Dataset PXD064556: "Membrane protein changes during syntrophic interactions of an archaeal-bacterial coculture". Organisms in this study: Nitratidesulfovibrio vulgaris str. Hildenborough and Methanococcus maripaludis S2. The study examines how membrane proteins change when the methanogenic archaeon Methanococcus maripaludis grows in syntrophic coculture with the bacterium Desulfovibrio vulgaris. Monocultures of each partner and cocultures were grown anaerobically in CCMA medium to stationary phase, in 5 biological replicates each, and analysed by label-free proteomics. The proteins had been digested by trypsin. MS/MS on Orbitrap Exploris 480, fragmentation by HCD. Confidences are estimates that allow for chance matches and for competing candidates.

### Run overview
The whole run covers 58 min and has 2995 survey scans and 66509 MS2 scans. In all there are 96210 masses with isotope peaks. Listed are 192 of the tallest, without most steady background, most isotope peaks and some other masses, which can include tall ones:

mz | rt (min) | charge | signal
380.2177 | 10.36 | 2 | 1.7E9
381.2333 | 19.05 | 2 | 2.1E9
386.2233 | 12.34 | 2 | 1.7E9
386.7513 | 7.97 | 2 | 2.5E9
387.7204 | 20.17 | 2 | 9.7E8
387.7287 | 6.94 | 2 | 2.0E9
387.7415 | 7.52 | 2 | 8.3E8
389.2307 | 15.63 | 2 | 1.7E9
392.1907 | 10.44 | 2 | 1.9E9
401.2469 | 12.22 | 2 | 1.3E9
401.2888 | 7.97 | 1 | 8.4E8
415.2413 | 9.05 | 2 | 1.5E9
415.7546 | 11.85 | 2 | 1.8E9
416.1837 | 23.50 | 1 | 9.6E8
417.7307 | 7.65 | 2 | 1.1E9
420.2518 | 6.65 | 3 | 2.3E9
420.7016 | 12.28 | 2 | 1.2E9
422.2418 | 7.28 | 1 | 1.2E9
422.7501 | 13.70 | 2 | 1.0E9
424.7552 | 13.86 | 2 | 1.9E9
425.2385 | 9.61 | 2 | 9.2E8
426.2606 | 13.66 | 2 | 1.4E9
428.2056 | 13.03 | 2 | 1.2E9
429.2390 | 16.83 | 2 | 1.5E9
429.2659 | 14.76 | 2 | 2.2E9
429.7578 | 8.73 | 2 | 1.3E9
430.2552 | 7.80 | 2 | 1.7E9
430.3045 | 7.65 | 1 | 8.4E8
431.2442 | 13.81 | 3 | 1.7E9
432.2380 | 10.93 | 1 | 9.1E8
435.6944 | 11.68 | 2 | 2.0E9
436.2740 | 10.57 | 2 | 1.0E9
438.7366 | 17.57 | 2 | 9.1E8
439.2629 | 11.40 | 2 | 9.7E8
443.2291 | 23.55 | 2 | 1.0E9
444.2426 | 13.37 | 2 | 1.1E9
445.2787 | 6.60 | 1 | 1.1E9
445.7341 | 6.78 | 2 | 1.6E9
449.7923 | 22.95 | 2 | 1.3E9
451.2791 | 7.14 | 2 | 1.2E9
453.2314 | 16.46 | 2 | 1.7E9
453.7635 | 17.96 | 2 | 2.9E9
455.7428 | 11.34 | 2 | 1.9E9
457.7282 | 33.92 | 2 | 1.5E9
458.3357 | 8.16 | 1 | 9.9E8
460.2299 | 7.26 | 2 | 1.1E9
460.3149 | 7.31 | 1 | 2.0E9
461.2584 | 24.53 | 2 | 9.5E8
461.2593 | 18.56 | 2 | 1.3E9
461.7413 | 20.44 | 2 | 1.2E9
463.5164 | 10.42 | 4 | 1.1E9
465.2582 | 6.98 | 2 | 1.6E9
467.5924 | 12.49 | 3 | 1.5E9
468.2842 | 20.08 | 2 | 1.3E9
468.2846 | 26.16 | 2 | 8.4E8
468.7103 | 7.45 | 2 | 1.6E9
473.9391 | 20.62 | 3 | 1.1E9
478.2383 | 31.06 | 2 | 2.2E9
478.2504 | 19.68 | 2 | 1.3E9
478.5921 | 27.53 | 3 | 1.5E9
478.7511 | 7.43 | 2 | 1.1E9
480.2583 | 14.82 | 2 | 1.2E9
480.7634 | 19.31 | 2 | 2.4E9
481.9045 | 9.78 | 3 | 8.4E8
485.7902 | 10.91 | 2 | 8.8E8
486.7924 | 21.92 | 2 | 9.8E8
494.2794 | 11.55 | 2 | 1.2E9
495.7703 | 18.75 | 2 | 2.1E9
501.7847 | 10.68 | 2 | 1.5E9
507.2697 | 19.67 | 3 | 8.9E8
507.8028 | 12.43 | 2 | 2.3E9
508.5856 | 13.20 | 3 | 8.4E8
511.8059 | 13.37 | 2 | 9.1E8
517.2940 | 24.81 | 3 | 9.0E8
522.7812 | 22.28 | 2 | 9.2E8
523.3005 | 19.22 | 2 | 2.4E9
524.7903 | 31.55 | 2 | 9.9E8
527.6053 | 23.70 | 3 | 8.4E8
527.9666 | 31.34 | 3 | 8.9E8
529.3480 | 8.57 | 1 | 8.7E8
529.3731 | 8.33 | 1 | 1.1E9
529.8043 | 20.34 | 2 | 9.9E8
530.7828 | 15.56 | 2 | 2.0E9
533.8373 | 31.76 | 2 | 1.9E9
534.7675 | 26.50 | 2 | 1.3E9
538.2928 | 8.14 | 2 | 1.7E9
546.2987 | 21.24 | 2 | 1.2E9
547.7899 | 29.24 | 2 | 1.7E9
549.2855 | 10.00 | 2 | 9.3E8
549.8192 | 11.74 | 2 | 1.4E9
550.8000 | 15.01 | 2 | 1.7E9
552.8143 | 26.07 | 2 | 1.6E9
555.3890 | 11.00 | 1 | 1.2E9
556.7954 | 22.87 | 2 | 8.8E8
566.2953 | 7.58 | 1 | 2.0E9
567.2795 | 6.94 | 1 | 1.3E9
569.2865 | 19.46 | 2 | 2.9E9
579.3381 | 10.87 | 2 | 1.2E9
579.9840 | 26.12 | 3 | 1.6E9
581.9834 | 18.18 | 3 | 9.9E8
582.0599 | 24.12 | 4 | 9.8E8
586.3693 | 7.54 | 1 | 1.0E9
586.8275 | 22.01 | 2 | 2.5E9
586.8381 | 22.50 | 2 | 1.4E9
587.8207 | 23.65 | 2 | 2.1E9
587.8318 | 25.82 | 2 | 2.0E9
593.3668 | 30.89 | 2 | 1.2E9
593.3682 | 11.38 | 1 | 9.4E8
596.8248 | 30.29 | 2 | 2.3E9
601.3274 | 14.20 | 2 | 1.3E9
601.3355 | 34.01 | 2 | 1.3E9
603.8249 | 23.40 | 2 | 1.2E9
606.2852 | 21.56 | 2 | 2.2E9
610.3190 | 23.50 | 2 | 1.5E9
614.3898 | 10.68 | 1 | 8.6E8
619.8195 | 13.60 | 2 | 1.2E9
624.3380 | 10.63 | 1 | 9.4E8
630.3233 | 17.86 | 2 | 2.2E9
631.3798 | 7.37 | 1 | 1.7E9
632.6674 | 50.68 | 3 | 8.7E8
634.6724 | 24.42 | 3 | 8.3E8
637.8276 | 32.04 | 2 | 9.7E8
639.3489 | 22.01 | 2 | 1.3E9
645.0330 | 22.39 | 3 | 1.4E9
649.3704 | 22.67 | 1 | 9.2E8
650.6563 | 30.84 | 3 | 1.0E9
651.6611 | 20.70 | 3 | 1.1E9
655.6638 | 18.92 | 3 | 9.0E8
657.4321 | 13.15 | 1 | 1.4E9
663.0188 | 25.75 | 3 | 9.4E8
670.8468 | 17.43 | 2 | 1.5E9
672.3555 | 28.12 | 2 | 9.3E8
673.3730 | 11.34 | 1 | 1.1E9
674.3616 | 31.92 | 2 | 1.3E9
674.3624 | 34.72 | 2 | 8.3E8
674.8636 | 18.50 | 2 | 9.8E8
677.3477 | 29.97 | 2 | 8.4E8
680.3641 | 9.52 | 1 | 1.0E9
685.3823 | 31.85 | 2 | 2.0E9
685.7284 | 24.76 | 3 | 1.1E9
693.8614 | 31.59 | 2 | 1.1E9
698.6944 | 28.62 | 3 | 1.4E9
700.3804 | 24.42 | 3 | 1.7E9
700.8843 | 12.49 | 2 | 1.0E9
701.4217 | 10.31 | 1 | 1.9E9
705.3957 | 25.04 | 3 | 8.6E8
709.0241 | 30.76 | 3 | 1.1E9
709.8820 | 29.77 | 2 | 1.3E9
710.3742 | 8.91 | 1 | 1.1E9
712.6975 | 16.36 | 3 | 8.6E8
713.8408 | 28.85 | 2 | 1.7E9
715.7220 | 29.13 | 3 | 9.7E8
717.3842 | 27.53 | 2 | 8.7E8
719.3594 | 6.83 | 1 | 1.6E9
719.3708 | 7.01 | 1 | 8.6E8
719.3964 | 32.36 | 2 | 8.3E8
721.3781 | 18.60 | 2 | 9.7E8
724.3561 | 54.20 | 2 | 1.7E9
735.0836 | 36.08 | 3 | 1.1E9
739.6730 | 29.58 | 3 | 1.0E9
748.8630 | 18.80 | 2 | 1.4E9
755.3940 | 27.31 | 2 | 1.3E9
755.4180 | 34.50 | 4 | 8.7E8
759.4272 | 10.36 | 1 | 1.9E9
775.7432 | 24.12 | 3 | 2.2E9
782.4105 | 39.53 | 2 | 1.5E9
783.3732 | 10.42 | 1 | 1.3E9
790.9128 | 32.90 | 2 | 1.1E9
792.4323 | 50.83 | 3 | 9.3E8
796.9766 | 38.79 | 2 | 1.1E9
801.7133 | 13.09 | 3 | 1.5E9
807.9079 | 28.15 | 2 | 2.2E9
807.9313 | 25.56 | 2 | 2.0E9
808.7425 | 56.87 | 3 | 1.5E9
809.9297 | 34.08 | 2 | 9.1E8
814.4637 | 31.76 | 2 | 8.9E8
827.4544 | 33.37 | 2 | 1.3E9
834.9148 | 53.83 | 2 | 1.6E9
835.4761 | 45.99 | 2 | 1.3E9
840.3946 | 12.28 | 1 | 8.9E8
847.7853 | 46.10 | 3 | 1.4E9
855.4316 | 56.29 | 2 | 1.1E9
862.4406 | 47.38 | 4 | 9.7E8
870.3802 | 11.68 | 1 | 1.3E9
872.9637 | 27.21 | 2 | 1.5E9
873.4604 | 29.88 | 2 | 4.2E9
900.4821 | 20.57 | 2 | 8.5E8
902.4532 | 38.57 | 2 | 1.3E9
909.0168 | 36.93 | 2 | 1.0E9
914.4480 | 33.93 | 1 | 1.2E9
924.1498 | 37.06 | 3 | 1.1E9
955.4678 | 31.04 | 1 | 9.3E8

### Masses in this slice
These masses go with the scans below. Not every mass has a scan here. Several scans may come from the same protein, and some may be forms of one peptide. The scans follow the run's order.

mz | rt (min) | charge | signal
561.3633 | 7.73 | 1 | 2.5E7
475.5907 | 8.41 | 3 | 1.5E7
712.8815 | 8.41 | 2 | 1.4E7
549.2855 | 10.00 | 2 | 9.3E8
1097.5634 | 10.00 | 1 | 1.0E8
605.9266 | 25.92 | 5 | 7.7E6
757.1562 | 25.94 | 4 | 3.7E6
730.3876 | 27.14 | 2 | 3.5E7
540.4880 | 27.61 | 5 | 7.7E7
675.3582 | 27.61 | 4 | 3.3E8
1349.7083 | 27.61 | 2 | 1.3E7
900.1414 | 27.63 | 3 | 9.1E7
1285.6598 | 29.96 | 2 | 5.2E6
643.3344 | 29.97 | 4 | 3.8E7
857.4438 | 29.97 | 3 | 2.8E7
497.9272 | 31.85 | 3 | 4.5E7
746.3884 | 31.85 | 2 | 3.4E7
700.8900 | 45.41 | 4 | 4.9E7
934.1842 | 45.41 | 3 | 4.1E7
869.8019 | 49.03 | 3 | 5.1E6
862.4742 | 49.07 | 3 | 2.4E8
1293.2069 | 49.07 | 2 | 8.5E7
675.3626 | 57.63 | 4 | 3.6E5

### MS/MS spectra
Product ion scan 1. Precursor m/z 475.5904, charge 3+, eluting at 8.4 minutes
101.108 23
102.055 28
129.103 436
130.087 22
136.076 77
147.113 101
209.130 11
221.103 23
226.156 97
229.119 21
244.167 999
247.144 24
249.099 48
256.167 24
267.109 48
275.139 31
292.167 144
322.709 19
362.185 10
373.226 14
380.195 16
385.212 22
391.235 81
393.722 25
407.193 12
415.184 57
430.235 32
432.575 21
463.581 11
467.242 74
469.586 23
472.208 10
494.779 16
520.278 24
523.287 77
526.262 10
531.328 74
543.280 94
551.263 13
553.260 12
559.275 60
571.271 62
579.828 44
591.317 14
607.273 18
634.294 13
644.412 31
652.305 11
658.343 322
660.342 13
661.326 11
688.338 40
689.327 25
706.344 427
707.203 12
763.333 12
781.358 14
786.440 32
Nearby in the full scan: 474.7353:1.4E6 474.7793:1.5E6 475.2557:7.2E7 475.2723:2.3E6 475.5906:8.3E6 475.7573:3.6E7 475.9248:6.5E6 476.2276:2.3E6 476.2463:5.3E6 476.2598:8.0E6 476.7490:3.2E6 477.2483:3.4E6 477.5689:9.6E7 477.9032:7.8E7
Peptide: EHIGGGTELGKQAK
Match confidence: confident
Source protein: Adenylate kinase (adk, Q72AR0, Nitratidesulfovibrio vulgaris)
Fragment annotation: y1 (147.113), y5 (531.328), y6 (644.412), y6(2+) (322.709), y10(2+) (494.779), y11(2+) (523.287), y12(2+) (579.828), y13(3+) (432.575), b2 (267.109), b3 (380.195), b6 (551.263), b7 (652.305), b8 (781.358), y1-H2O (129.103), y1-NH3 (130.087), b2-H2O (249.099), b3-H2O (362.185), b7-H2O (634.294), b8-H2O (763.333), a1 (102.055), precursor-H2O(3+) (469.586), imm. K (101.108)
Likely co-fragmented peptide: YKVEADPK/2 at m/z 475.26, with y2 (244.167), b2 (292.167), b3 (391.235), b4 (520.278), y5 (559.275), b5 (591.317), y6 (658.343), b6 (706.344), y7 (786.440)

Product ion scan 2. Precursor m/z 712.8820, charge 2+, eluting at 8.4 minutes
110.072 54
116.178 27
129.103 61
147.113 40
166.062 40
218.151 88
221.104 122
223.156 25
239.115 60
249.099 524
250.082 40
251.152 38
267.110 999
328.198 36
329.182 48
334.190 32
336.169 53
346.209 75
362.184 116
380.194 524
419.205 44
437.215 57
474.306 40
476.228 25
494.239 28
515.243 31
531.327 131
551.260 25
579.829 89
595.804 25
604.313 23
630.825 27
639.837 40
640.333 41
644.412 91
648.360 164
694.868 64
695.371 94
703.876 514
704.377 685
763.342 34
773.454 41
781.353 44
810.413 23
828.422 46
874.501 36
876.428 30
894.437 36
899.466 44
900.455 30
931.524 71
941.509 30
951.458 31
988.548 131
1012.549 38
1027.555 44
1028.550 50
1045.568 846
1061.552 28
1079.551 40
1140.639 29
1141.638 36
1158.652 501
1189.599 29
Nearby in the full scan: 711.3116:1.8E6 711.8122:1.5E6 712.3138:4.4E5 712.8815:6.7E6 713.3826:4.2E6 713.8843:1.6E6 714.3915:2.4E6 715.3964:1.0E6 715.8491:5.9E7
Same neutral mass as scan 1, in a different charge state and at about the same time. The peaks in common include that scan's b2, b3, b6, b8, y1, y5, y6 and y12(2+).
Peptide: EHIGGGTELGKQAK
Match confidence: confident
Source protein: Adenylate kinase (adk, Q72AR0, Nitratidesulfovibrio vulgaris)
Fragment annotation: y1 (147.113), y2 (218.151), y3 (346.209), y4 (474.306), y5 (531.327), y6 (644.412), y7 (773.454), y8 (874.501), y9 (931.524), y10 (988.548), y11 (1045.568), y12 (1158.652), y12(2+) (579.829), y13(2+) (648.360), b2 (267.110), b3 (380.194), b4 (437.215), b5 (494.239), b6 (551.260), b8 (781.353), b9 (894.437), b10 (951.458), b10(2+) (476.228), b11 (1079.551), b12(2+) (604.313), y1-H2O (129.103), y3-H2O (328.198), y3-NH3 (329.182), y11-H2O (1027.555), y11-NH3 (1028.550), y12-H2O (1140.639), b2-H2O (249.099), b3-H2O (362.184), b4-H2O (419.205), b8-H2O (763.342), b9-H2O (876.428), b11-H2O (1061.552), b12-H2O (1189.599), b13-H2O(2+) (630.825), a2 (239.115), precursor-H2O(2+) (703.876), internal HI-CO (223.156), internal HI (251.152), imm. H (110.072), precursor-H2O(2+) isotope (704.377), y12-H2O isotope (1141.638)

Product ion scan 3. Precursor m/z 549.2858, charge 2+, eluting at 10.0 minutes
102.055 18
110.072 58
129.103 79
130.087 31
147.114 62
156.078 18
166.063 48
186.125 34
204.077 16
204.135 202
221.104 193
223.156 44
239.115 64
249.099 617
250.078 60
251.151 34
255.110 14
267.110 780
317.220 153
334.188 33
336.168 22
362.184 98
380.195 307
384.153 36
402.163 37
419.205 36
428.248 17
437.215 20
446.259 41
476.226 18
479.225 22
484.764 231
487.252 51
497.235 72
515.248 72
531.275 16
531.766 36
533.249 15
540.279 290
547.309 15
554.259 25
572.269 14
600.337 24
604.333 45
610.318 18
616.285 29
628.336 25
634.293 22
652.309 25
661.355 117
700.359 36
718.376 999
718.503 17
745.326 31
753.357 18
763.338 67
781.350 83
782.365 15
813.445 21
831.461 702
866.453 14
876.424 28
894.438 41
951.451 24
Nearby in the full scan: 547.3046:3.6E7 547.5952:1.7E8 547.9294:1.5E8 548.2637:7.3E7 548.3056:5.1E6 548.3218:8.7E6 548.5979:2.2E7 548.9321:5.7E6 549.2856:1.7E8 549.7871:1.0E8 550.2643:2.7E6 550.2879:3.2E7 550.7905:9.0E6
Relative to scan 1, this peptide measures about 327.19 Da lighter. Recurring here: that scan's b2, b3, b7, b8 and y1. Moved by the same mass: that scan's y5 to 204.135 (y2 here), y6 to 317.220 (y3 here).
Peptide: EHIGGGTELGK
Match confidence: confident
Source protein: Adenylate kinase (adk, Q72AR0, Nitratidesulfovibrio vulgaris)
Fragment annotation: y1 (147.114), y2 (204.135), y3 (317.220), y4 (446.259), y5 (547.309), y6 (604.333), y7 (661.355), y8 (718.376), y9 (831.461), y10(2+) (484.764), b2 (267.110), b3 (380.195), b4 (437.215), b7 (652.309), b8 (781.350), b9 (894.438), b10 (951.451), y1-H2O (129.103), y1-NH3 (130.087), y2-H2O (186.125), y4-H2O (428.248), y8-H2O (700.359), y9-H2O (813.445), b2-H2O (249.099), b3-H2O (362.184), b4-H2O (419.205), b6-H2O (533.249), b7-H2O (634.293), b8-H2O (763.338), b9-H2O (876.424), a1 (102.055), a2 (239.115), a8 (753.357), precursor-H2O(2+) (540.279), internal HI-CO (223.156), internal HI (251.151), imm. H (110.072)

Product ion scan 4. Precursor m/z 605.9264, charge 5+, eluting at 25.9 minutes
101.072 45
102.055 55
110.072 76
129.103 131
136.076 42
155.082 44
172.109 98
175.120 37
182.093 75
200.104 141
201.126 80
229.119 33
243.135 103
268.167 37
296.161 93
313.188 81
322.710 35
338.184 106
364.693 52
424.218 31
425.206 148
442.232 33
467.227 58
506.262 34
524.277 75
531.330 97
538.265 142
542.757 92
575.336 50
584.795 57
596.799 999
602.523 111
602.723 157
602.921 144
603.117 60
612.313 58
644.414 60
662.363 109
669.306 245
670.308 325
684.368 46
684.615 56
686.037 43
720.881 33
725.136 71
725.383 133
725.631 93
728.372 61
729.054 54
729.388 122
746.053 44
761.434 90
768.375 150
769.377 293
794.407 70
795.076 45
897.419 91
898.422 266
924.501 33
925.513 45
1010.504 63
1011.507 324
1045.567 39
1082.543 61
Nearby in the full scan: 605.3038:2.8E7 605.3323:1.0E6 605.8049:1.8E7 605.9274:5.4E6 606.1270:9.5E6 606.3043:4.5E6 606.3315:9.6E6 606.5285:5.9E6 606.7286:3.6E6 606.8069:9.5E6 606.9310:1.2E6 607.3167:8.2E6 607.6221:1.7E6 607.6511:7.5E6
Compared with scan 2, the neutral mass is about 1600.85 Da heavier. The peaks in common include scan 2's y5, y6 and y11.
Peptide: KYDLAHIESGAIFREHIGGGTELGKQAK
Match confidence: probable
Source protein: Adenylate kinase (adk, Q72AR0, Nitratidesulfovibrio vulgaris)
Fragment annotation: y5 (531.330), y6 (644.414), y6(2+) (322.710), y11 (1045.567), y20(3+) (686.037), y21(3+) (729.054), b5(2+) (296.161), b6 (728.372), b6(2+) (364.693), y1-H2O (129.103), y2-NH3 (201.126), b11-NH3(2+) (584.795), precursor-NH3(5+) (602.523), imm. Q (101.072), imm. E (102.055), imm. H (110.072), imm. Y (136.076), precursor-NH3(5+) isotope (602.723), precursor-NH3(5+) 2nd isotope (602.921), precursor-NH3(5+) 3rd isotope (603.117), y21(3+) isotope (729.388)
Likely co-fragmented peptide: QALEVMAEYR/2 at m/z 605.31, with y1 (175.120), b2 (200.104), b3 (313.188), y2 (338.184), b4 (442.232), y3 (467.227), y4 (538.265), y5 (669.306), y6 (768.375), y7 (897.419), y8 (1010.504)

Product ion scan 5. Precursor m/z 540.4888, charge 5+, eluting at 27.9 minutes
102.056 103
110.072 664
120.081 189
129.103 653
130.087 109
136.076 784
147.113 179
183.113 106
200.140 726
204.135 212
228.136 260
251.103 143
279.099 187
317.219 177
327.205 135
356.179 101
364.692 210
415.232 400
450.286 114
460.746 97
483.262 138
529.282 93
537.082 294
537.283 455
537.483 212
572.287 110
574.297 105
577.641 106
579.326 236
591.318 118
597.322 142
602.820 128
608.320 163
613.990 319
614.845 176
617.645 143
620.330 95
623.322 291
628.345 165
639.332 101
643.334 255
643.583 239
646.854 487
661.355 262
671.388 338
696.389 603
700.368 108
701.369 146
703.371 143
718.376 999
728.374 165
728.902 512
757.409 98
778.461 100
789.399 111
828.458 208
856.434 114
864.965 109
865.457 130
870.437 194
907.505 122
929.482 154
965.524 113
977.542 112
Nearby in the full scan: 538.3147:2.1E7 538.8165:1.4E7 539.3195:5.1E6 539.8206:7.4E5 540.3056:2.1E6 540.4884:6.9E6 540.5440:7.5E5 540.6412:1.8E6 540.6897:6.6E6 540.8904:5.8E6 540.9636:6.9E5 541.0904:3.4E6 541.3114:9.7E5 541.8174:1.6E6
Compared with scan 4, the neutral mass is about 327.19 Da lighter. The peaks in common include scan 4's b6 and b6(2+). Moved by the same mass: scan 4's y5 to 204.135 (y2 here), y6 to 317.219 (y3 here), y11 to 718.376 (y8 here).
Peptide: KYDLAHIESGAIFREHIGGGTELGK
Match confidence: confident
Source protein: Adenylate kinase (adk, Q72AR0, Nitratidesulfovibrio vulgaris)
Fragment annotation: y1 (147.113), y2 (204.135), y3 (317.219), y7 (661.355), y8 (718.376), y14(2+) (757.409), y17(2+) (864.965), y18(2+) (929.482), y20(3+) (703.371), b5 (591.318), b6 (728.374), b6(2+) (364.692), b15(3+) (577.641), b16(3+) (623.322), y1-H2O (129.103), y1-NH3 (130.087), y8-H2O (700.368), b6-NH3(2+) (356.179), precursor-NH3(5+) (537.082), internal IGG (228.136), imm. E (102.056), imm. H (110.072), imm. F (120.081), imm. Y (136.076), precursor-NH3(5+) isotope (537.283), precursor-NH3(5+) 2nd isotope (537.483)

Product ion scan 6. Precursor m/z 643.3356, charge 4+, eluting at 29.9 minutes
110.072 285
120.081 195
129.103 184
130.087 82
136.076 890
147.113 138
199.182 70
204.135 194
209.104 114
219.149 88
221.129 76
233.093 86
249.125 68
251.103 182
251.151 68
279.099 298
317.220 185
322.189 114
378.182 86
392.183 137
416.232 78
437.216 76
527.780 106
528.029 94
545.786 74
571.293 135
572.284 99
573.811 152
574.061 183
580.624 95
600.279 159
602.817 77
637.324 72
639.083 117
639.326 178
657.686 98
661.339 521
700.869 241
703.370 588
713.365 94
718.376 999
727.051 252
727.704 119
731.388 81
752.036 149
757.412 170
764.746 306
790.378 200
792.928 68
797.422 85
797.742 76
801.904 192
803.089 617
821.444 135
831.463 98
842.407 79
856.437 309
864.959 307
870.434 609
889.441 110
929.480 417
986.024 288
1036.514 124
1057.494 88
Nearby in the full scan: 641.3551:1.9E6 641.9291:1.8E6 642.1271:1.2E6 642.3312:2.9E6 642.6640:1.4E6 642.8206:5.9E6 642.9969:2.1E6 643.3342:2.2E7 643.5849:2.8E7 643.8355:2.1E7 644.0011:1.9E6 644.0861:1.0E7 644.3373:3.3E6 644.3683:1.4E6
Against scan 5, the neutral mass is about 128.09 Da lighter. The peaks in common include that scan's y1, y2, y3, y8, y14(2+), y17(2+), y18(2+) and y20(3+). Shifted by that mass, divided by the ion's charge: that scan's b6 to 600.279 (b5 here), b16(3+) to 580.624 (b15(3+) here).
Peptide: YDLAHIESGAIFREHIGGGTELGK
Match confidence: confident
Source protein: Adenylate kinase (adk, Q72AR0, Nitratidesulfovibrio vulgaris)
Fragment annotation: y1 (147.113), y2 (204.135), y3 (317.220), y8 (718.376), y9 (831.463), y9(2+) (416.232), y13(2+) (700.869), y14(2+) (757.412), y15(2+) (792.928), y16(2+) (821.444), y17(2+) (864.959), y18(2+) (929.480), y19(2+) (986.024), y19(3+) (657.686), y20(3+) (703.370), y21(3+) (727.051), y22(3+) (764.746), y22(4+) (573.811), y23(3+) (803.089), b2 (279.099), b3 (392.183), b5 (600.279), b6 (713.365), b7 (842.407), b10 (1057.494), b14(2+) (801.904), b15(2+) (870.434), b15(3+) (580.624), b17(3+) (637.324), b21(3+) (752.036), y1-H2O (129.103), y1-NH3 (130.087), y17-NH3(2+) (856.437), a2 (251.103), a5 (572.284), internal AH (209.104), internal HI (251.151), internal LAH (322.189), internal DLAH (437.216), imm. H (110.072), imm. F (120.081), imm. Y (136.076), y22(4+) isotope (574.061)

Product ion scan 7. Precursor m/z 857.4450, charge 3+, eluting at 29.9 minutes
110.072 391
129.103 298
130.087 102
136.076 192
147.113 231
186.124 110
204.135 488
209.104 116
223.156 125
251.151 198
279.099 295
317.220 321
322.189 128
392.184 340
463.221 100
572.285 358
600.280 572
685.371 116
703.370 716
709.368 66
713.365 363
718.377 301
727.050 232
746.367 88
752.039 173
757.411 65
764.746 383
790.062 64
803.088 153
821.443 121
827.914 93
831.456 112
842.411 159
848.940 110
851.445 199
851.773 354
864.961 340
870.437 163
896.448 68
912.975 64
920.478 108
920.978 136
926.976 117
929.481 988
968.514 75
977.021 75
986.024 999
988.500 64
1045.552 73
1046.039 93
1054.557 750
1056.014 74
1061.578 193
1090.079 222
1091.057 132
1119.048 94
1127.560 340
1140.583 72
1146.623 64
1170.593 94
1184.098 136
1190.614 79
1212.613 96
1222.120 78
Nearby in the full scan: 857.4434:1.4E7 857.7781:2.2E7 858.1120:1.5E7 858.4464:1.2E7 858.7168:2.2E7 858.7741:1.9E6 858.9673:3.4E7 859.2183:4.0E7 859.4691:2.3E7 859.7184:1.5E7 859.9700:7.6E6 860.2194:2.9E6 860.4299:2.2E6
The same neutral mass as scan 6, at another charge and at about the same time. Recurring here: that scan's y14(2+), y16(2+), y17(2+), y18(2+), y19(2+), y21(3+), y22(3+) and y23(3+).
Peptide: YDLAHIESGAIFREHIGGGTELGK
Match confidence: confident
Source protein: Adenylate kinase (adk, Q72AR0, Nitratidesulfovibrio vulgaris)
Fragment annotation: y1 (147.113), y2 (204.135), y3 (317.220), y8 (718.377), y9 (831.456), y10 (968.514), y14(2+) (757.411), y16(2+) (821.443), y17(2+) (864.961), y18(2+) (929.481), y19(2+) (986.024), y20(2+) (1054.557), y21(2+) (1090.079), y21(3+) (727.050), y22(2+) (1146.623), y22(3+) (764.746), y23(3+) (803.088), b2 (279.099), b3 (392.184), b4 (463.221), b5 (600.280), b6 (713.365), b7 (842.411), b11 (1170.593), b15(2+) (870.437), b16(2+) (926.976), b21(2+) (1127.560), b22(2+) (1184.098), b23(2+) (1212.613), y1-H2O (129.103), y1-NH3 (130.087), y2-H2O (186.124), y18-H2O(2+) (920.478), y19-H2O(2+) (977.021), y20-H2O(2+) (1045.552), y20-NH3(2+) (1046.039), b21-NH3(2+) (1119.048), a5 (572.285), a6 (685.371), precursor-H2O(3+) (851.445), precursor-NH3(3+) (851.773), internal AH (209.104), internal HI-CO (223.156), internal HI (251.151), internal LAH (322.189), imm. H (110.072), imm. Y (136.076), y18-H2O(2+) isotope (920.978)

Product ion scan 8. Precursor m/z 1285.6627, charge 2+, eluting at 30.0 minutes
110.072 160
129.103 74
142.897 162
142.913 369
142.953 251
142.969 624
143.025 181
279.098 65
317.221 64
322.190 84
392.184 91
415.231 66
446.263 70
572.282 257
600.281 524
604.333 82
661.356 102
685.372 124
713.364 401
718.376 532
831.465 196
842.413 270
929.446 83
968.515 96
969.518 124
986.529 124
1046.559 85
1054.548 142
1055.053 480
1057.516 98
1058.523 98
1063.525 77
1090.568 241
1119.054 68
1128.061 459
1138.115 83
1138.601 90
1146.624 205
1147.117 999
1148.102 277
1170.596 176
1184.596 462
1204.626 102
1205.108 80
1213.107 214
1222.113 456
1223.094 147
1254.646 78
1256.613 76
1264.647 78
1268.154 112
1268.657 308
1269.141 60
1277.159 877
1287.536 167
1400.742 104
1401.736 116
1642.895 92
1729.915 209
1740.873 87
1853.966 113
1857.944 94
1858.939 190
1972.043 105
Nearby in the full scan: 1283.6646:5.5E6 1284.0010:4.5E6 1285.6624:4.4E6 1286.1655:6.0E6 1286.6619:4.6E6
The same neutral mass as scan 7, at another charge and at about the same time. Shared peaks include that scan's b7, b11, y3, y8, y9, y10, y20(2+) and y22(2+).
Peptide: YDLAHIESGAIFREHIGGGTELGK
Match confidence: confident
Source protein: Adenylate kinase (adk, Q72AR0, Nitratidesulfovibrio vulgaris)
Fragment annotation: y3 (317.221), y4 (446.263), y6 (604.333), y7 (661.356), y8 (718.376), y9 (831.465), y10 (968.515), y13 (1400.742), y18 (1857.944), y20(2+) (1054.548), y22(2+) (1146.624), b2 (279.098), b3 (392.184), b5 (600.281), b6 (713.364), b7 (842.413), b8 (929.446), b10 (1057.516), b11 (1170.596), y1-H2O (129.103), y22-NH3(2+) (1138.115), b21-NH3(2+) (1119.054), a5 (572.282), a6 (685.372), precursor-NH3(2+) (1277.159), internal LAH (322.190), imm. H (110.072), b10 isotope (1058.523), y13 isotope (1401.736), y18 isotope (1858.939)

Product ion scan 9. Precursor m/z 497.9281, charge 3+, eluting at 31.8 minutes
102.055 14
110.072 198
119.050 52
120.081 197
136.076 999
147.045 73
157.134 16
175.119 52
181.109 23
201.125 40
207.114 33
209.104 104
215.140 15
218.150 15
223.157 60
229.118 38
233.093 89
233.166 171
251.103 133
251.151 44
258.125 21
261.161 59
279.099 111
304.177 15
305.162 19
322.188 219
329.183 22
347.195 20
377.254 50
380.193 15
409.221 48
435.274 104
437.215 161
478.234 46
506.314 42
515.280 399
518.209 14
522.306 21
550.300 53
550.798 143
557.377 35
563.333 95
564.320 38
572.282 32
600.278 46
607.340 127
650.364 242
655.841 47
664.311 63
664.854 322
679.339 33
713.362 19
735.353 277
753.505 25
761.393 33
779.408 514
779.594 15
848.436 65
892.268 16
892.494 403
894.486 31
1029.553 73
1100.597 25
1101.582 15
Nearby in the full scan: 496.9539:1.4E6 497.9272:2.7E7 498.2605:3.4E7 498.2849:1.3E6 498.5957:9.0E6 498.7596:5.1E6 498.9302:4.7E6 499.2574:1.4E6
Relative to scan 8, the neutral mass is about 1078.55 Da lighter. The peaks in common include that scan's b2, b5 and b6. Moved by the same mass, divided by the ion's charge: scan 8's y13 to 322.188 (y2 here), y18 to 779.408 (y7 here), y20(2+) to 515.280 (y9(2+) here), y22(2+) to 607.340 (y11(2+) here).
Peptide: YDLAHIESGAIFR
Match confidence: confident
Source protein: Adenylate kinase (adk, Q72AR0, Nitratidesulfovibrio vulgaris)
Fragment annotation: y1 (175.119), y2 (322.188), y3 (435.274), y4 (506.314), y5 (563.333), y6 (650.364), y7 (779.408), y8 (892.494), y9 (1029.553), y9(2+) (515.280), y10 (1100.597), y10(2+) (550.798), y11(2+) (607.340), y12(2+) (664.854), b2 (279.099), b5 (600.278), b6 (713.362), y2-H2O (304.177), y2-NH3 (305.162), y7-H2O (761.393), a2 (251.103), a5 (572.282), internal AH-CO (181.109), internal DL-CO (201.125), internal AH (209.104), internal HI-CO (223.157), internal DL (229.118), internal HI (251.151), internal SGAI (329.183), internal HIE (380.193), internal DLAH (437.215), imm. E (102.055), imm. H (110.072), imm. F (120.081), imm. Y (136.076)
Likely co-fragmented peptide: FLAWMEAK/2 at m/z 498.26, with y2 (218.150), b2 (261.161), y3 (347.195), y4 (478.234), y5 (664.311), y6 (735.353), y7 (848.436)

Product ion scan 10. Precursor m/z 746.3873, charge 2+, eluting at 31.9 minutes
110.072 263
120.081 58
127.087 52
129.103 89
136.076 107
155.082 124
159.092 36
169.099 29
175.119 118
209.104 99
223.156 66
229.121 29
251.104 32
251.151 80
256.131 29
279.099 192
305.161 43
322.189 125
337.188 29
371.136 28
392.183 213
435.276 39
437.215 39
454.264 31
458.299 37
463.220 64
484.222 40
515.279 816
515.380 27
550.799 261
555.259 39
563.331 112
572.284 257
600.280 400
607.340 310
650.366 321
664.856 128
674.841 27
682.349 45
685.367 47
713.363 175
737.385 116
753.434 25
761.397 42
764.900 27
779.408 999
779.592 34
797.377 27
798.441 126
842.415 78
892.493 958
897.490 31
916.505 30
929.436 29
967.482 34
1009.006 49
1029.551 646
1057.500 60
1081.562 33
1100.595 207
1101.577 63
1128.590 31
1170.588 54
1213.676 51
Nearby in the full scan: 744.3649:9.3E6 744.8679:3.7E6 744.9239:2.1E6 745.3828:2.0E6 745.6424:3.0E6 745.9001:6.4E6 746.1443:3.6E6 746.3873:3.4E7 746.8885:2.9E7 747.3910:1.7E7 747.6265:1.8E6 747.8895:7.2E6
Same neutral mass as scan 9, at another charge and at about the same time. Recurring here: that scan's y7, y8, y9, y9(2+), y10, y10(2+), y11(2+) and y12(2+).
Peptide: YDLAHIESGAIFR
Match confidence: confident
Source protein: Adenylate kinase (adk, Q72AR0, Nitratidesulfovibrio vulgaris)
Fragment annotation: y1 (175.119), y2 (322.189), y3 (435.276), y5 (563.331), y6 (650.366), y7 (779.408), y8 (892.493), y9 (1029.551), y9(2+) (515.279), y10 (1100.595), y10(2+) (550.799), y11 (1213.676), y11(2+) (607.340), y12(2+) (664.856), b2 (279.099), b3 (392.183), b4 (463.220), b5 (600.280), b6 (713.363), b7 (842.415), b8 (929.436), b10 (1057.500), b11 (1170.588), y2-NH3 (305.161), y7-H2O (761.397), a2 (251.104), a5 (572.284), a6 (685.367), precursor-H2O(2+) (737.385), internal AH (209.104), internal HI-CO (223.156), internal DL (229.121), internal HI (251.151), internal DLAH (437.215), imm. H (110.072), imm. F (120.081), imm. Y (136.076)

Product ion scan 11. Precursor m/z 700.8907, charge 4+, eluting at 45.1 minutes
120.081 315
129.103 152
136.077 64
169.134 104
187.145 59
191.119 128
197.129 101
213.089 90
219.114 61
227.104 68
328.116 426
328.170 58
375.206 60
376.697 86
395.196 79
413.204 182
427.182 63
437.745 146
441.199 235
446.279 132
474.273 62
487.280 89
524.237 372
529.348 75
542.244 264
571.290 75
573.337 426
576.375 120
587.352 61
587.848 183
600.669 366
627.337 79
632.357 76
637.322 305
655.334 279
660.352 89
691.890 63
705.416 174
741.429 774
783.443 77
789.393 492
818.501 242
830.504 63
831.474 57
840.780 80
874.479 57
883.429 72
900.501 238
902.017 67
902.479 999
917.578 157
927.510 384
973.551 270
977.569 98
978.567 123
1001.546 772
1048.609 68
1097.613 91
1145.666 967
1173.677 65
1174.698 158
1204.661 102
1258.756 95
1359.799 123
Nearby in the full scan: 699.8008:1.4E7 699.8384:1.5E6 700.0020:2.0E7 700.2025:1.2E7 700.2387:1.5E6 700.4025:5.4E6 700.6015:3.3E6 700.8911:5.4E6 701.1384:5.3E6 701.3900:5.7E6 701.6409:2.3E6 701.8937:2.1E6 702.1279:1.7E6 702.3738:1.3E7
Peptide: AFIERGDLVPDDITIPMVLETLKSK
Match confidence: confident
Source protein: Adenylate kinase (adk, Q72AR0, Nitratidesulfovibrio vulgaris)
Fragment annotation: y5 (576.375), y6 (705.416), y7 (818.501), y8 (917.578), y9 (1048.609), y10 (1145.666), y10(2+) (573.337), y11 (1258.756), y12 (1359.799), y16(2+) (900.501), y16(3+) (600.669), b2 (219.114), b7 (789.393), b7(2+) (395.196), b8 (902.479), b9 (1001.546), y1-H2O (129.103), a2 (191.119), a8 (874.479), a9 (973.551), internal VP-CO (169.134), internal VP (197.129), internal PD (213.089), internal PDD (328.116), internal PMV (328.170), internal VPDD (427.182), internal PDDI (441.199), internal PDDITI (655.334), imm. F (120.081)
Likely co-fragmented peptide: VGFGLWPDIQLR/2 at m/z 700.89, with b5 (474.273), y4 (529.348), b6 (660.352), y6 (741.429), y7 (927.510), y9 (1097.613)

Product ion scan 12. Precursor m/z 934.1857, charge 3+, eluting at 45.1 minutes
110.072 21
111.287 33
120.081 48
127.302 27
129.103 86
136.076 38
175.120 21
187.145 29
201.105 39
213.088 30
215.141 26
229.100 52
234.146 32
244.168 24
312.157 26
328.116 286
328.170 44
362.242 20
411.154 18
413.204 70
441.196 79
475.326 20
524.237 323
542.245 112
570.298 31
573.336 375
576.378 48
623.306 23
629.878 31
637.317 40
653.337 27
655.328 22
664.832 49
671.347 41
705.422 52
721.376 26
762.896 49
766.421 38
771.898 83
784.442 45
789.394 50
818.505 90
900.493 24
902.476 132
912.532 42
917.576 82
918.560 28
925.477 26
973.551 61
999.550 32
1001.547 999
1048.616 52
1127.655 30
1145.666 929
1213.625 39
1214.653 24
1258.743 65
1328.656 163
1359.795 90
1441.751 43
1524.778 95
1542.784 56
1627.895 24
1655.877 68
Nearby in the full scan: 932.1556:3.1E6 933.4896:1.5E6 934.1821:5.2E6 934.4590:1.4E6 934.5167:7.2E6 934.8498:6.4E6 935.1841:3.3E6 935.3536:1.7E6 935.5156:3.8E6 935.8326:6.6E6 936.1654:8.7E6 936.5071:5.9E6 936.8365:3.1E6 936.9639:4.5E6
Same neutral mass as scan 11, in a different charge state and at about the same time. Shared peaks include scan 11's y7, y8, y9, y10, y10(2+), y11, y12 and y16(2+).
Peptide: AFIERGDLVPDDITIPMVLETLKSK
Match confidence: confident
Source protein: Adenylate kinase (adk, Q72AR0, Nitratidesulfovibrio vulgaris)
Fragment annotation: y2 (234.146), y3 (362.242), y4 (475.326), y5 (576.378), y6 (705.422), y7 (818.505), y8 (917.576), y9 (1048.616), y10 (1145.666), y10(2+) (573.336), y11 (1258.743), y11(2+) (629.878), y12 (1359.795), y16(2+) (900.493), b7 (789.394), b8 (902.476), b9 (1001.547), b11 (1213.625), b12 (1328.656), b12(2+) (664.832), b13 (1441.751), b13(2+) (721.376), b14 (1542.784), b14(2+) (771.898), b15 (1655.877), y1-H2O (129.103), y10-H2O (1127.655), b2-H2O (201.105), b14-H2O (1524.778), b14-H2O(2+) (762.896), a9 (973.551), internal IT-CO (187.145), internal PD (213.088), internal IT (215.141), internal PM (229.100), internal VPD (312.157), internal PDD (328.116), internal PMV (328.170), internal PDDIT (542.245), internal PMVLE (570.298), internal PMVLET (671.347), imm. F (120.081)

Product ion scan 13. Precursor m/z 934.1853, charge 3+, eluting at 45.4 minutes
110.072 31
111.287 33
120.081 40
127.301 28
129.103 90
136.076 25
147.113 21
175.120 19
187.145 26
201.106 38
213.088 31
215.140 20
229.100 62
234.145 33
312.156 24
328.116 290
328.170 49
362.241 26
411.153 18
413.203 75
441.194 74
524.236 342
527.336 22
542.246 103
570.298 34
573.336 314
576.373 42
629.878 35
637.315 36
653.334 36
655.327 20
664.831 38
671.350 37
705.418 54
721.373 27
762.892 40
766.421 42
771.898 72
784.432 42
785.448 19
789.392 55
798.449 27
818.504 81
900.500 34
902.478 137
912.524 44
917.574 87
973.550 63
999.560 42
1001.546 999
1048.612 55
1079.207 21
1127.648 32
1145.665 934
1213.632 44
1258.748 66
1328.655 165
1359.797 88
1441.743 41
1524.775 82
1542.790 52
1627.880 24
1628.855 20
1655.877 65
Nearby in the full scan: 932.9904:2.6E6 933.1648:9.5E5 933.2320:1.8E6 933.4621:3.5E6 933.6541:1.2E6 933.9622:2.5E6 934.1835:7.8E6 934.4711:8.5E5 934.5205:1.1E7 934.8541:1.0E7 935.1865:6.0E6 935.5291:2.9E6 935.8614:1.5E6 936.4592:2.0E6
Same neutral mass as scan 11, in a different charge state and at about the same time. The peaks in common include scan 11's y7, y8, y9, y10, y10(2+), y11, y12 and y16(2+).
Peptide: AFIERGDLVPDDITIPMVLETLKSK
Match confidence: confident
Source protein: Adenylate kinase (adk, Q72AR0, Nitratidesulfovibrio vulgaris)
Fragment annotation: y1 (147.113), y2 (234.145), y3 (362.241), y5 (576.373), y6 (705.418), y7 (818.504), y8 (917.574), y9 (1048.612), y10 (1145.665), y10(2+) (573.336), y11 (1258.748), y11(2+) (629.878), y12 (1359.797), y16(2+) (900.500), b7 (789.392), b8 (902.478), b9 (1001.546), b11 (1213.632), b12 (1328.655), b12(2+) (664.831), b13 (1441.743), b13(2+) (721.373), b14 (1542.790), b14(2+) (771.898), b15 (1655.877), y1-H2O (129.103), y10-H2O (1127.648), y14-H2O(2+) (785.448), b2-H2O (201.106), b14-H2O (1524.775), b14-H2O(2+) (762.892), a9 (973.550), a15 (1627.880), internal IT-CO (187.145), internal PD (213.088), internal IT (215.140), internal PM (229.100), internal VPD (312.156), internal PDD (328.116), internal PMV (328.170), internal PDDIT (542.246), internal PMVLE (570.298), internal PMVLET (671.350), imm. F (120.081)

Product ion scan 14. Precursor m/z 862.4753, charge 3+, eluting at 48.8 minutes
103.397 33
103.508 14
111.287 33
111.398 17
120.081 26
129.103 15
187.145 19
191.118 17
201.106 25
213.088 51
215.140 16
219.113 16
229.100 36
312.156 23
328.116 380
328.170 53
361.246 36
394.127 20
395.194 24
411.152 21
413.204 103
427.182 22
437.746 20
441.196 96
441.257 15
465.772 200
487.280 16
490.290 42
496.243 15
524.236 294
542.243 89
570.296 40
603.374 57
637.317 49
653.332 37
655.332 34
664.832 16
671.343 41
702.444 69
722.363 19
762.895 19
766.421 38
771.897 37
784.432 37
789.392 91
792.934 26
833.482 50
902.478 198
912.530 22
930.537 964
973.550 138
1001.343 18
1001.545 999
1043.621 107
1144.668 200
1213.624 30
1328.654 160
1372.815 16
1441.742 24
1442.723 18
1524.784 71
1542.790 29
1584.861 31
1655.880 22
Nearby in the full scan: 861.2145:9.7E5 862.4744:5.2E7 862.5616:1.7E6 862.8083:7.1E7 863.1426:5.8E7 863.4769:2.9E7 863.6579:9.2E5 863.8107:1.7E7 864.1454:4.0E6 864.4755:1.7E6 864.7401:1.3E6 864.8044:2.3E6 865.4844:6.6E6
Against scan 11, the neutral mass is about 215.13 Da lighter. The peaks in common include that scan's b2, b7, b8 and b9. Shifted by that mass: that scan's y5 to 361.246 (y3 here), y6 to 490.290 (y4 here), y7 to 603.374 (y5 here), y8 to 702.444 (y6 here), y9 to 833.482 (y7 here).
Peptide: AFIERGDLVPDDITIPMVLETLK
Match confidence: confident
Source protein: Adenylate kinase (adk, Q72AR0, Nitratidesulfovibrio vulgaris)
Fragment annotation: y3 (361.246), y4 (490.290), y5 (603.374), y6 (702.444), y7 (833.482), y8 (930.537), y8(2+) (465.772), y9 (1043.621), y10 (1144.668), y14 (1584.861), y14(2+) (792.934), b2 (219.113), b7 (789.392), b8 (902.478), b9 (1001.545), b11 (1213.624), b12 (1328.654), b12(2+) (664.832), b13 (1441.742), b14 (1542.790), b14(2+) (771.897), b15 (1655.880), y1-H2O (129.103), y8-H2O (912.530), b2-H2O (201.106), b14-H2O (1524.784), b14-H2O(2+) (762.895), a2 (191.118), a9 (973.550), internal IT-CO (187.145), internal PD (213.088), internal IT (215.140), internal PM (229.100), internal VPD (312.156), internal PDD (328.116), internal PMV (328.170), internal VPDD (427.182), internal IPMV (441.257), internal PMVLE (570.296), internal PDDITI (655.332), internal PMVLET (671.343), imm. F (120.081)

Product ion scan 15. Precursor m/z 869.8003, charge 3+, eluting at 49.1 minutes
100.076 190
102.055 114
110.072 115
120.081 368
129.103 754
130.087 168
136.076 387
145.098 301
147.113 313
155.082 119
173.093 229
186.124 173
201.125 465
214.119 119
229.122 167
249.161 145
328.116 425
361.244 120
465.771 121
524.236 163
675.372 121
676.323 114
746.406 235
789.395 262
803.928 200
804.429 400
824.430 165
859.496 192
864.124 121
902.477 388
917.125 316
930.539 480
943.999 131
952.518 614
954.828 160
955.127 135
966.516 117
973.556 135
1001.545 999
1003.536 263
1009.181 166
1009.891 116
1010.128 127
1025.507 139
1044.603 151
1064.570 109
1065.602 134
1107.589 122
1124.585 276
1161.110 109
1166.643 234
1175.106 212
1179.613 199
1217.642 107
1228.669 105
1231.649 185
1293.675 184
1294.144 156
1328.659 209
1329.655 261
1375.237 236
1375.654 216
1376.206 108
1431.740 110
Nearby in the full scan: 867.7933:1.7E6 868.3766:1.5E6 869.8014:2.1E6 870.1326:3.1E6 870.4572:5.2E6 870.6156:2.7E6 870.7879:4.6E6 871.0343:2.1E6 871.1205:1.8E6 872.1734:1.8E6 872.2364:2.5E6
Peptide: AFIERGDLVPDDITIPMVLETLK with a sodium ion in place of a proton (+21.982 Da); the site is not settled
Match confidence: possible
Source protein: Adenylate kinase (adk, Q72AR0, Nitratidesulfovibrio vulgaris), if the peptide is right
Fragment annotation: y1 (147.113), y3 (361.244), y8 (952.518), y9 (1065.602), y10 (1166.643), y14(2+) (803.928), b7 (789.395), b8 (902.477), b9 (1001.545), b12 (1328.659), y1-H2O (129.103), y1-NH3 (130.087), a9 (973.556), precursor-NH3(3+) (864.124), internal PDD (328.116), imm. E (102.055), imm. F (120.081), b12 isotope (1329.655)

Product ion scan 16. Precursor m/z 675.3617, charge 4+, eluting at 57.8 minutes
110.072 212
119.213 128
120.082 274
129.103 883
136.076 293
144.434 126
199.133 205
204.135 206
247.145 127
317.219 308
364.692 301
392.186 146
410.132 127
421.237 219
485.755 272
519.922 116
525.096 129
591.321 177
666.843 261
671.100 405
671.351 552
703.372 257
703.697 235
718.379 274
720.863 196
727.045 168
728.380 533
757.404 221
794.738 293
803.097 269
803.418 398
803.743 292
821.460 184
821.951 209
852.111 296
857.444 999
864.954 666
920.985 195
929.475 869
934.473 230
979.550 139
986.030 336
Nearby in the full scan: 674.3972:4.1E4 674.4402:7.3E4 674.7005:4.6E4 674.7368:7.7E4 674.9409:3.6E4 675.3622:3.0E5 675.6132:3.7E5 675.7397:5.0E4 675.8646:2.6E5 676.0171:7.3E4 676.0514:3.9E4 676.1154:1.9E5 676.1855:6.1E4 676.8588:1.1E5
Same neutral mass as scan 5, at another charge, but 30 min later. The peaks in common include scan 5's b6(2+), y2, y3, y8, y14(2+), y17(2+), y18(2+) and y20(3+).
Peptide: KYDLAHIESGAIFREHIGGGTELGK
Match confidence: confident
Source protein: Adenylate kinase (adk, Q72AR0, Nitratidesulfovibrio vulgaris)
Fragment annotation: y2 (204.135), y3 (317.219), y8 (718.379), y14(2+) (757.404), y16(2+) (821.460), y17(2+) (864.954), y18(2+) (929.475), y19(2+) (986.030), y20(3+) (703.372), y21(3+) (727.045), y23(3+) (803.097), y24(3+) (857.444), b5 (591.321), b6 (728.380), b6(2+) (364.692), b7(2+) (421.237), b8(2+) (485.755), b16(2+) (934.473), b22(3+) (794.738), y1-H2O (129.103), y18-NH3(2+) (920.985), precursor-NH3(4+) (671.100), internal YDL (392.186), imm. H (110.072), imm. F (120.082), imm. Y (136.076), precursor-NH3(4+) isotope (671.351)

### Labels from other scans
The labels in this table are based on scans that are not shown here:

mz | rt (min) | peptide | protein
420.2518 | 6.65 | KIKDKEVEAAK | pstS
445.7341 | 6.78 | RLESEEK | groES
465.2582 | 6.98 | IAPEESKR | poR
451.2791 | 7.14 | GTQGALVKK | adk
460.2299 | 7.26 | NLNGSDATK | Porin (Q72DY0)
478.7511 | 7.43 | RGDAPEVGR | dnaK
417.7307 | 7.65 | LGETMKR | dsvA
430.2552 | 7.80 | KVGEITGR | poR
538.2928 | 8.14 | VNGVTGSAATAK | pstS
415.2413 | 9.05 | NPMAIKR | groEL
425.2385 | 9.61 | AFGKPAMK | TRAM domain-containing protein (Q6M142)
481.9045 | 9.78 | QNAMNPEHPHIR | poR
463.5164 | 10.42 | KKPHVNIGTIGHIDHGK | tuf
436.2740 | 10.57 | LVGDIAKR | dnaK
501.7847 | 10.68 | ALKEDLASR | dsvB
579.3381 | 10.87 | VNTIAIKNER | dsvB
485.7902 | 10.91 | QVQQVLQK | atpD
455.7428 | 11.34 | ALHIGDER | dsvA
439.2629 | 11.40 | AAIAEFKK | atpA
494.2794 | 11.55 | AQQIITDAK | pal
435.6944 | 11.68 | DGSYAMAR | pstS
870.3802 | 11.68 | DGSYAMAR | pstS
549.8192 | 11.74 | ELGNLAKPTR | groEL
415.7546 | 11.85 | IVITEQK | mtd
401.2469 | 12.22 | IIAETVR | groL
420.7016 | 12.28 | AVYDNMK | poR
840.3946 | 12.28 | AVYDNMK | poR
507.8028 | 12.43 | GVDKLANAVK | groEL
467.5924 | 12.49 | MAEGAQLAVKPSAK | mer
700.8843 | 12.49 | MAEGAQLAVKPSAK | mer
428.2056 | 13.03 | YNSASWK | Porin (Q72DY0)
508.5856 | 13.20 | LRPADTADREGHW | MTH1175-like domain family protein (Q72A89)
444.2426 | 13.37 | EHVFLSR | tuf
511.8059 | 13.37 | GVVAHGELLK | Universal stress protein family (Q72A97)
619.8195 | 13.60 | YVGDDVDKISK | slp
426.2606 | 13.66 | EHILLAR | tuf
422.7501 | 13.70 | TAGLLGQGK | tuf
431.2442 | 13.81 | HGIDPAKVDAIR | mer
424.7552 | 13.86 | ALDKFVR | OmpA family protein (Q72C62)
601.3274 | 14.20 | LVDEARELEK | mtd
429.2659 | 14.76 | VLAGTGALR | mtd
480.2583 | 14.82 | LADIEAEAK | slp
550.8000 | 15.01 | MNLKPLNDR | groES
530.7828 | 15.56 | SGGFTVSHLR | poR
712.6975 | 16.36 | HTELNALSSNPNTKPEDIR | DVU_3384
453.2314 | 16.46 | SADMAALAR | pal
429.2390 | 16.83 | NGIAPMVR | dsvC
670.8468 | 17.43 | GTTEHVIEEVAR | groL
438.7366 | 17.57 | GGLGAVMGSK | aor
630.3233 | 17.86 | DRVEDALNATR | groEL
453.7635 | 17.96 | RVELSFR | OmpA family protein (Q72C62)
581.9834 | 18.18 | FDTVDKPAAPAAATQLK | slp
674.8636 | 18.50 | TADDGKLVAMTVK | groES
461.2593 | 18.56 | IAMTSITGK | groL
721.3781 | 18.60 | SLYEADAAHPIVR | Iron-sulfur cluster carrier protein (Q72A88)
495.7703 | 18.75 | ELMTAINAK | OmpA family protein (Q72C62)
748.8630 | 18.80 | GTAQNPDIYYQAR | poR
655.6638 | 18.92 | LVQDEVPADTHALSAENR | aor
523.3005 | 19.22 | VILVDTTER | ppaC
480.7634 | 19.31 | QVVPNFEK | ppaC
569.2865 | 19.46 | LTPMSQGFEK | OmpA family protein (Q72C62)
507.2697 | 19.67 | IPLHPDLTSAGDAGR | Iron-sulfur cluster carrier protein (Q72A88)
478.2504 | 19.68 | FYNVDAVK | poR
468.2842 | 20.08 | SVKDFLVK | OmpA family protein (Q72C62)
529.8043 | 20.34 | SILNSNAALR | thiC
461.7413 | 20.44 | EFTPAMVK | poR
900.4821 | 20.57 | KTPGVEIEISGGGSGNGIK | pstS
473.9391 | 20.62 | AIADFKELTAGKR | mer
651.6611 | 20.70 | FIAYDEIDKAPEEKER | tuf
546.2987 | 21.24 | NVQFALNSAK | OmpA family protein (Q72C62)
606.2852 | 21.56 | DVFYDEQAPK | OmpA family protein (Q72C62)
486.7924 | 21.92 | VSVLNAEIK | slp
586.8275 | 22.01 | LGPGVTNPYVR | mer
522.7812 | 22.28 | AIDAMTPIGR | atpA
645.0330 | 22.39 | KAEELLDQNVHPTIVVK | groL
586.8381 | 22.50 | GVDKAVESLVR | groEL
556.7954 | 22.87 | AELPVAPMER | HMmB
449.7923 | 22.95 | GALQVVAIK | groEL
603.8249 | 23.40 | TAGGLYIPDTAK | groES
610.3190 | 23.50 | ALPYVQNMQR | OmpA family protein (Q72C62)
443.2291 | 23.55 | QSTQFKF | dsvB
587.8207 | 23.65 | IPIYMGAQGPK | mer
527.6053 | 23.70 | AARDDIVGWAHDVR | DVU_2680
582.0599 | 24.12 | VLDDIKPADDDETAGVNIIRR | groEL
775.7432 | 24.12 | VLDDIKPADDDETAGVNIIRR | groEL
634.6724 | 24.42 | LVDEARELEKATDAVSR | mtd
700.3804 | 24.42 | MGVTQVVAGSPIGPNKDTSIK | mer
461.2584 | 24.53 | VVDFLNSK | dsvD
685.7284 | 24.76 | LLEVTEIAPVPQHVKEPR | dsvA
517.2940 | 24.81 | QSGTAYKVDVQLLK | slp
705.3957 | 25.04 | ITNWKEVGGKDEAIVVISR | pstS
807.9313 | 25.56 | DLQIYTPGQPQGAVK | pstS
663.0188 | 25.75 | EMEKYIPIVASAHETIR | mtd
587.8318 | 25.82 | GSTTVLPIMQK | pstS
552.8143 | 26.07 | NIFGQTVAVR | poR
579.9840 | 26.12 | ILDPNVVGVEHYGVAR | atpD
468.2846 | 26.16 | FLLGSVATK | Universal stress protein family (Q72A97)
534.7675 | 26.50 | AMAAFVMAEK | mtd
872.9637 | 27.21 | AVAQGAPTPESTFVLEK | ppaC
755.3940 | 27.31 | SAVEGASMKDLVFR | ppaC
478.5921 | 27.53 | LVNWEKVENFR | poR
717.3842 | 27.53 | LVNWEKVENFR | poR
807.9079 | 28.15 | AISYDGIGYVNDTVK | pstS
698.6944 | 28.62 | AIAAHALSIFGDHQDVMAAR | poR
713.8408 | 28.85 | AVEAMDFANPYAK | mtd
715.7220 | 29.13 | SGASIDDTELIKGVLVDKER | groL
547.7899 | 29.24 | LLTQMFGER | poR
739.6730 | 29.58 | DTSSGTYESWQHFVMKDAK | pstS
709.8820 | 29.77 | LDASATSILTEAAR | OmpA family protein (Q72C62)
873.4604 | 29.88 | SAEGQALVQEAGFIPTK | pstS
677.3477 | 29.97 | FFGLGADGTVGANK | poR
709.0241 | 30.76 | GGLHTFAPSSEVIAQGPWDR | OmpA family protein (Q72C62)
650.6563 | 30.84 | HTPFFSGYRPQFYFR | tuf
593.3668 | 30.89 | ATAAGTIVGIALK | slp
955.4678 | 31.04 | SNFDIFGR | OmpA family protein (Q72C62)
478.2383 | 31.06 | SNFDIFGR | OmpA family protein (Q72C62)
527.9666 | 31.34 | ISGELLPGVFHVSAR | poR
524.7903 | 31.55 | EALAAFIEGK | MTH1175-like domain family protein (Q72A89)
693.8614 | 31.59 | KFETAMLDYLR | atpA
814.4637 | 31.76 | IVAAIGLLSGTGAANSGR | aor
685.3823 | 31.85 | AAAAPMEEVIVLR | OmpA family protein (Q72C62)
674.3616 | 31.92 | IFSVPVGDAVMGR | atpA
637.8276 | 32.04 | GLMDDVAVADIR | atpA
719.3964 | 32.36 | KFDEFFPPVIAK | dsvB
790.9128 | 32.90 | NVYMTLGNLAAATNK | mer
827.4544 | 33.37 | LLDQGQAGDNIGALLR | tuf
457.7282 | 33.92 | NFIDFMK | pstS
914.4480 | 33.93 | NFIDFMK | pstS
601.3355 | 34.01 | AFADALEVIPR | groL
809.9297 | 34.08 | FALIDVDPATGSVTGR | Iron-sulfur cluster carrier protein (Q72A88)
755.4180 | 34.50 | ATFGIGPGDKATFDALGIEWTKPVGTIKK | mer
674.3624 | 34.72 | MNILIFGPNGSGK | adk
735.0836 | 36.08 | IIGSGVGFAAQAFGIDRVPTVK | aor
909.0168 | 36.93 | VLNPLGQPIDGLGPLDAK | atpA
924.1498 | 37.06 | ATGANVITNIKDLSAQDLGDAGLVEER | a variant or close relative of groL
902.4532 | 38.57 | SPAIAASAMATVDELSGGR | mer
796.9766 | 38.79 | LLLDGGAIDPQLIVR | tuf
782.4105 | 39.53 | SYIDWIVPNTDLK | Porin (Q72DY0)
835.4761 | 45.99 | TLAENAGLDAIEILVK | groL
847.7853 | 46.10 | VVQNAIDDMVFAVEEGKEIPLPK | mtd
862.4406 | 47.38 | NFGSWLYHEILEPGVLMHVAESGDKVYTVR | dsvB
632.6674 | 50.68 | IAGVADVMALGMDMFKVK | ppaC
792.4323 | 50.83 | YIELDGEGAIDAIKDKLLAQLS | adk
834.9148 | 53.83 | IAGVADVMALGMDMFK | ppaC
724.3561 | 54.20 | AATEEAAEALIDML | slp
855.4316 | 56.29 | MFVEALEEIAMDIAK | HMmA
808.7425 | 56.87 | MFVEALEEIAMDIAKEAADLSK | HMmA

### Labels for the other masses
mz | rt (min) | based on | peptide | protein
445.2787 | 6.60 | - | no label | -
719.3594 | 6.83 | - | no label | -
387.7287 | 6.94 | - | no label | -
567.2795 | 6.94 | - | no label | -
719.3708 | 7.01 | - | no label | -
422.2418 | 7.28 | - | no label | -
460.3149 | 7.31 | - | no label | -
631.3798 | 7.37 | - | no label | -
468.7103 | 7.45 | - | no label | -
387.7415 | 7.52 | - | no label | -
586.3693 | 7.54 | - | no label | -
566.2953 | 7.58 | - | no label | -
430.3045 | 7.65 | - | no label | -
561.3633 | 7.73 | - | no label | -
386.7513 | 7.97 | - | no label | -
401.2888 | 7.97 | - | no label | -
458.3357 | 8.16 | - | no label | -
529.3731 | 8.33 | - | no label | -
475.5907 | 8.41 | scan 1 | EHIGGGTELGKQAK | adk
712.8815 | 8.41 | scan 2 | EHIGGGTELGKQAK | adk
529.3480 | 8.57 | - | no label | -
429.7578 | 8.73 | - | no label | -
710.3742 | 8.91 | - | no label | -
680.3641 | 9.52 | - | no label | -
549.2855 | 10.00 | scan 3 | EHIGGGTELGK | adk
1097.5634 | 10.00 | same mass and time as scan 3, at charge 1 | EHIGGGTELGK | adk
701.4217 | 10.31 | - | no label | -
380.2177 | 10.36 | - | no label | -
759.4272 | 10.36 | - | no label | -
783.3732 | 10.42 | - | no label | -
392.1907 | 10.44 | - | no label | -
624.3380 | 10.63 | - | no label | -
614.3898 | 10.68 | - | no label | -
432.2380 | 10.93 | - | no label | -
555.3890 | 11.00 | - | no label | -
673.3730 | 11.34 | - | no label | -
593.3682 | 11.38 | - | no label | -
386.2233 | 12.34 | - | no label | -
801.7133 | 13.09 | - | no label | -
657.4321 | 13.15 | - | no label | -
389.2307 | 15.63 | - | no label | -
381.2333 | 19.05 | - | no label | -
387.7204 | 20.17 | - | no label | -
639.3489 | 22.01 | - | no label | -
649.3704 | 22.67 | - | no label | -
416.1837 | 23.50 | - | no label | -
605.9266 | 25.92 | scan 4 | KYDLAHIESGAIFREHIGGGTELGKQAK | adk
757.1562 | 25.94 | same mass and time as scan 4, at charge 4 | KYDLAHIESGAIFREHIGGGTELGKQAK | adk
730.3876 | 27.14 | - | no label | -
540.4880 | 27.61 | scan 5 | KYDLAHIESGAIFREHIGGGTELGK | adk
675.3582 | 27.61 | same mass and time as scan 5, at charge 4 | KYDLAHIESGAIFREHIGGGTELGK | adk
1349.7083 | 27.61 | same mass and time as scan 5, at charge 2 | KYDLAHIESGAIFREHIGGGTELGK | adk
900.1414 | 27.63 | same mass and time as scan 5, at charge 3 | KYDLAHIESGAIFREHIGGGTELGK | adk
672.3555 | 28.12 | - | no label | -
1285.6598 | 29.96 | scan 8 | YDLAHIESGAIFREHIGGGTELGK | adk
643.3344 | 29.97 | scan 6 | YDLAHIESGAIFREHIGGGTELGK | adk
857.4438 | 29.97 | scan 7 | YDLAHIESGAIFREHIGGGTELGK | adk
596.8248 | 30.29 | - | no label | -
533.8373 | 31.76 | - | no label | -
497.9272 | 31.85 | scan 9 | YDLAHIESGAIFR | adk
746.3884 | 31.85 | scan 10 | YDLAHIESGAIFR | adk
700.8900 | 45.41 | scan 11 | AFIERGDLVPDDITIPMVLETLKSK | adk
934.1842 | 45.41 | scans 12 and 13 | AFIERGDLVPDDITIPMVLETLKSK | adk
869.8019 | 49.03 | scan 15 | AFIERGDLVPDDITIPMVLETLK with a sodium ion in place of a proton (+21.982 Da); the site is not settled (only a guess) | adk, if the peptide is right
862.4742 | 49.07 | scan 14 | AFIERGDLVPDDITIPMVLETLK | adk
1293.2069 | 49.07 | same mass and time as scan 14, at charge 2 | AFIERGDLVPDDITIPMVLETLK | adk
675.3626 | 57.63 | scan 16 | KYDLAHIESGAIFREHIGGGTELGK | adk

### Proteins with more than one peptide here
- Scans 1, 2, 3, 4, 5, 6, 7, 8, 9, 10, 11, 12, 13, 14 and 16: 8 peptides of Adenylate kinase (adk, Q72AR0, Nitratidesulfovibrio vulgaris). These scans cover residues 23-75 of its 223 residues. Scan 15 may belong here too.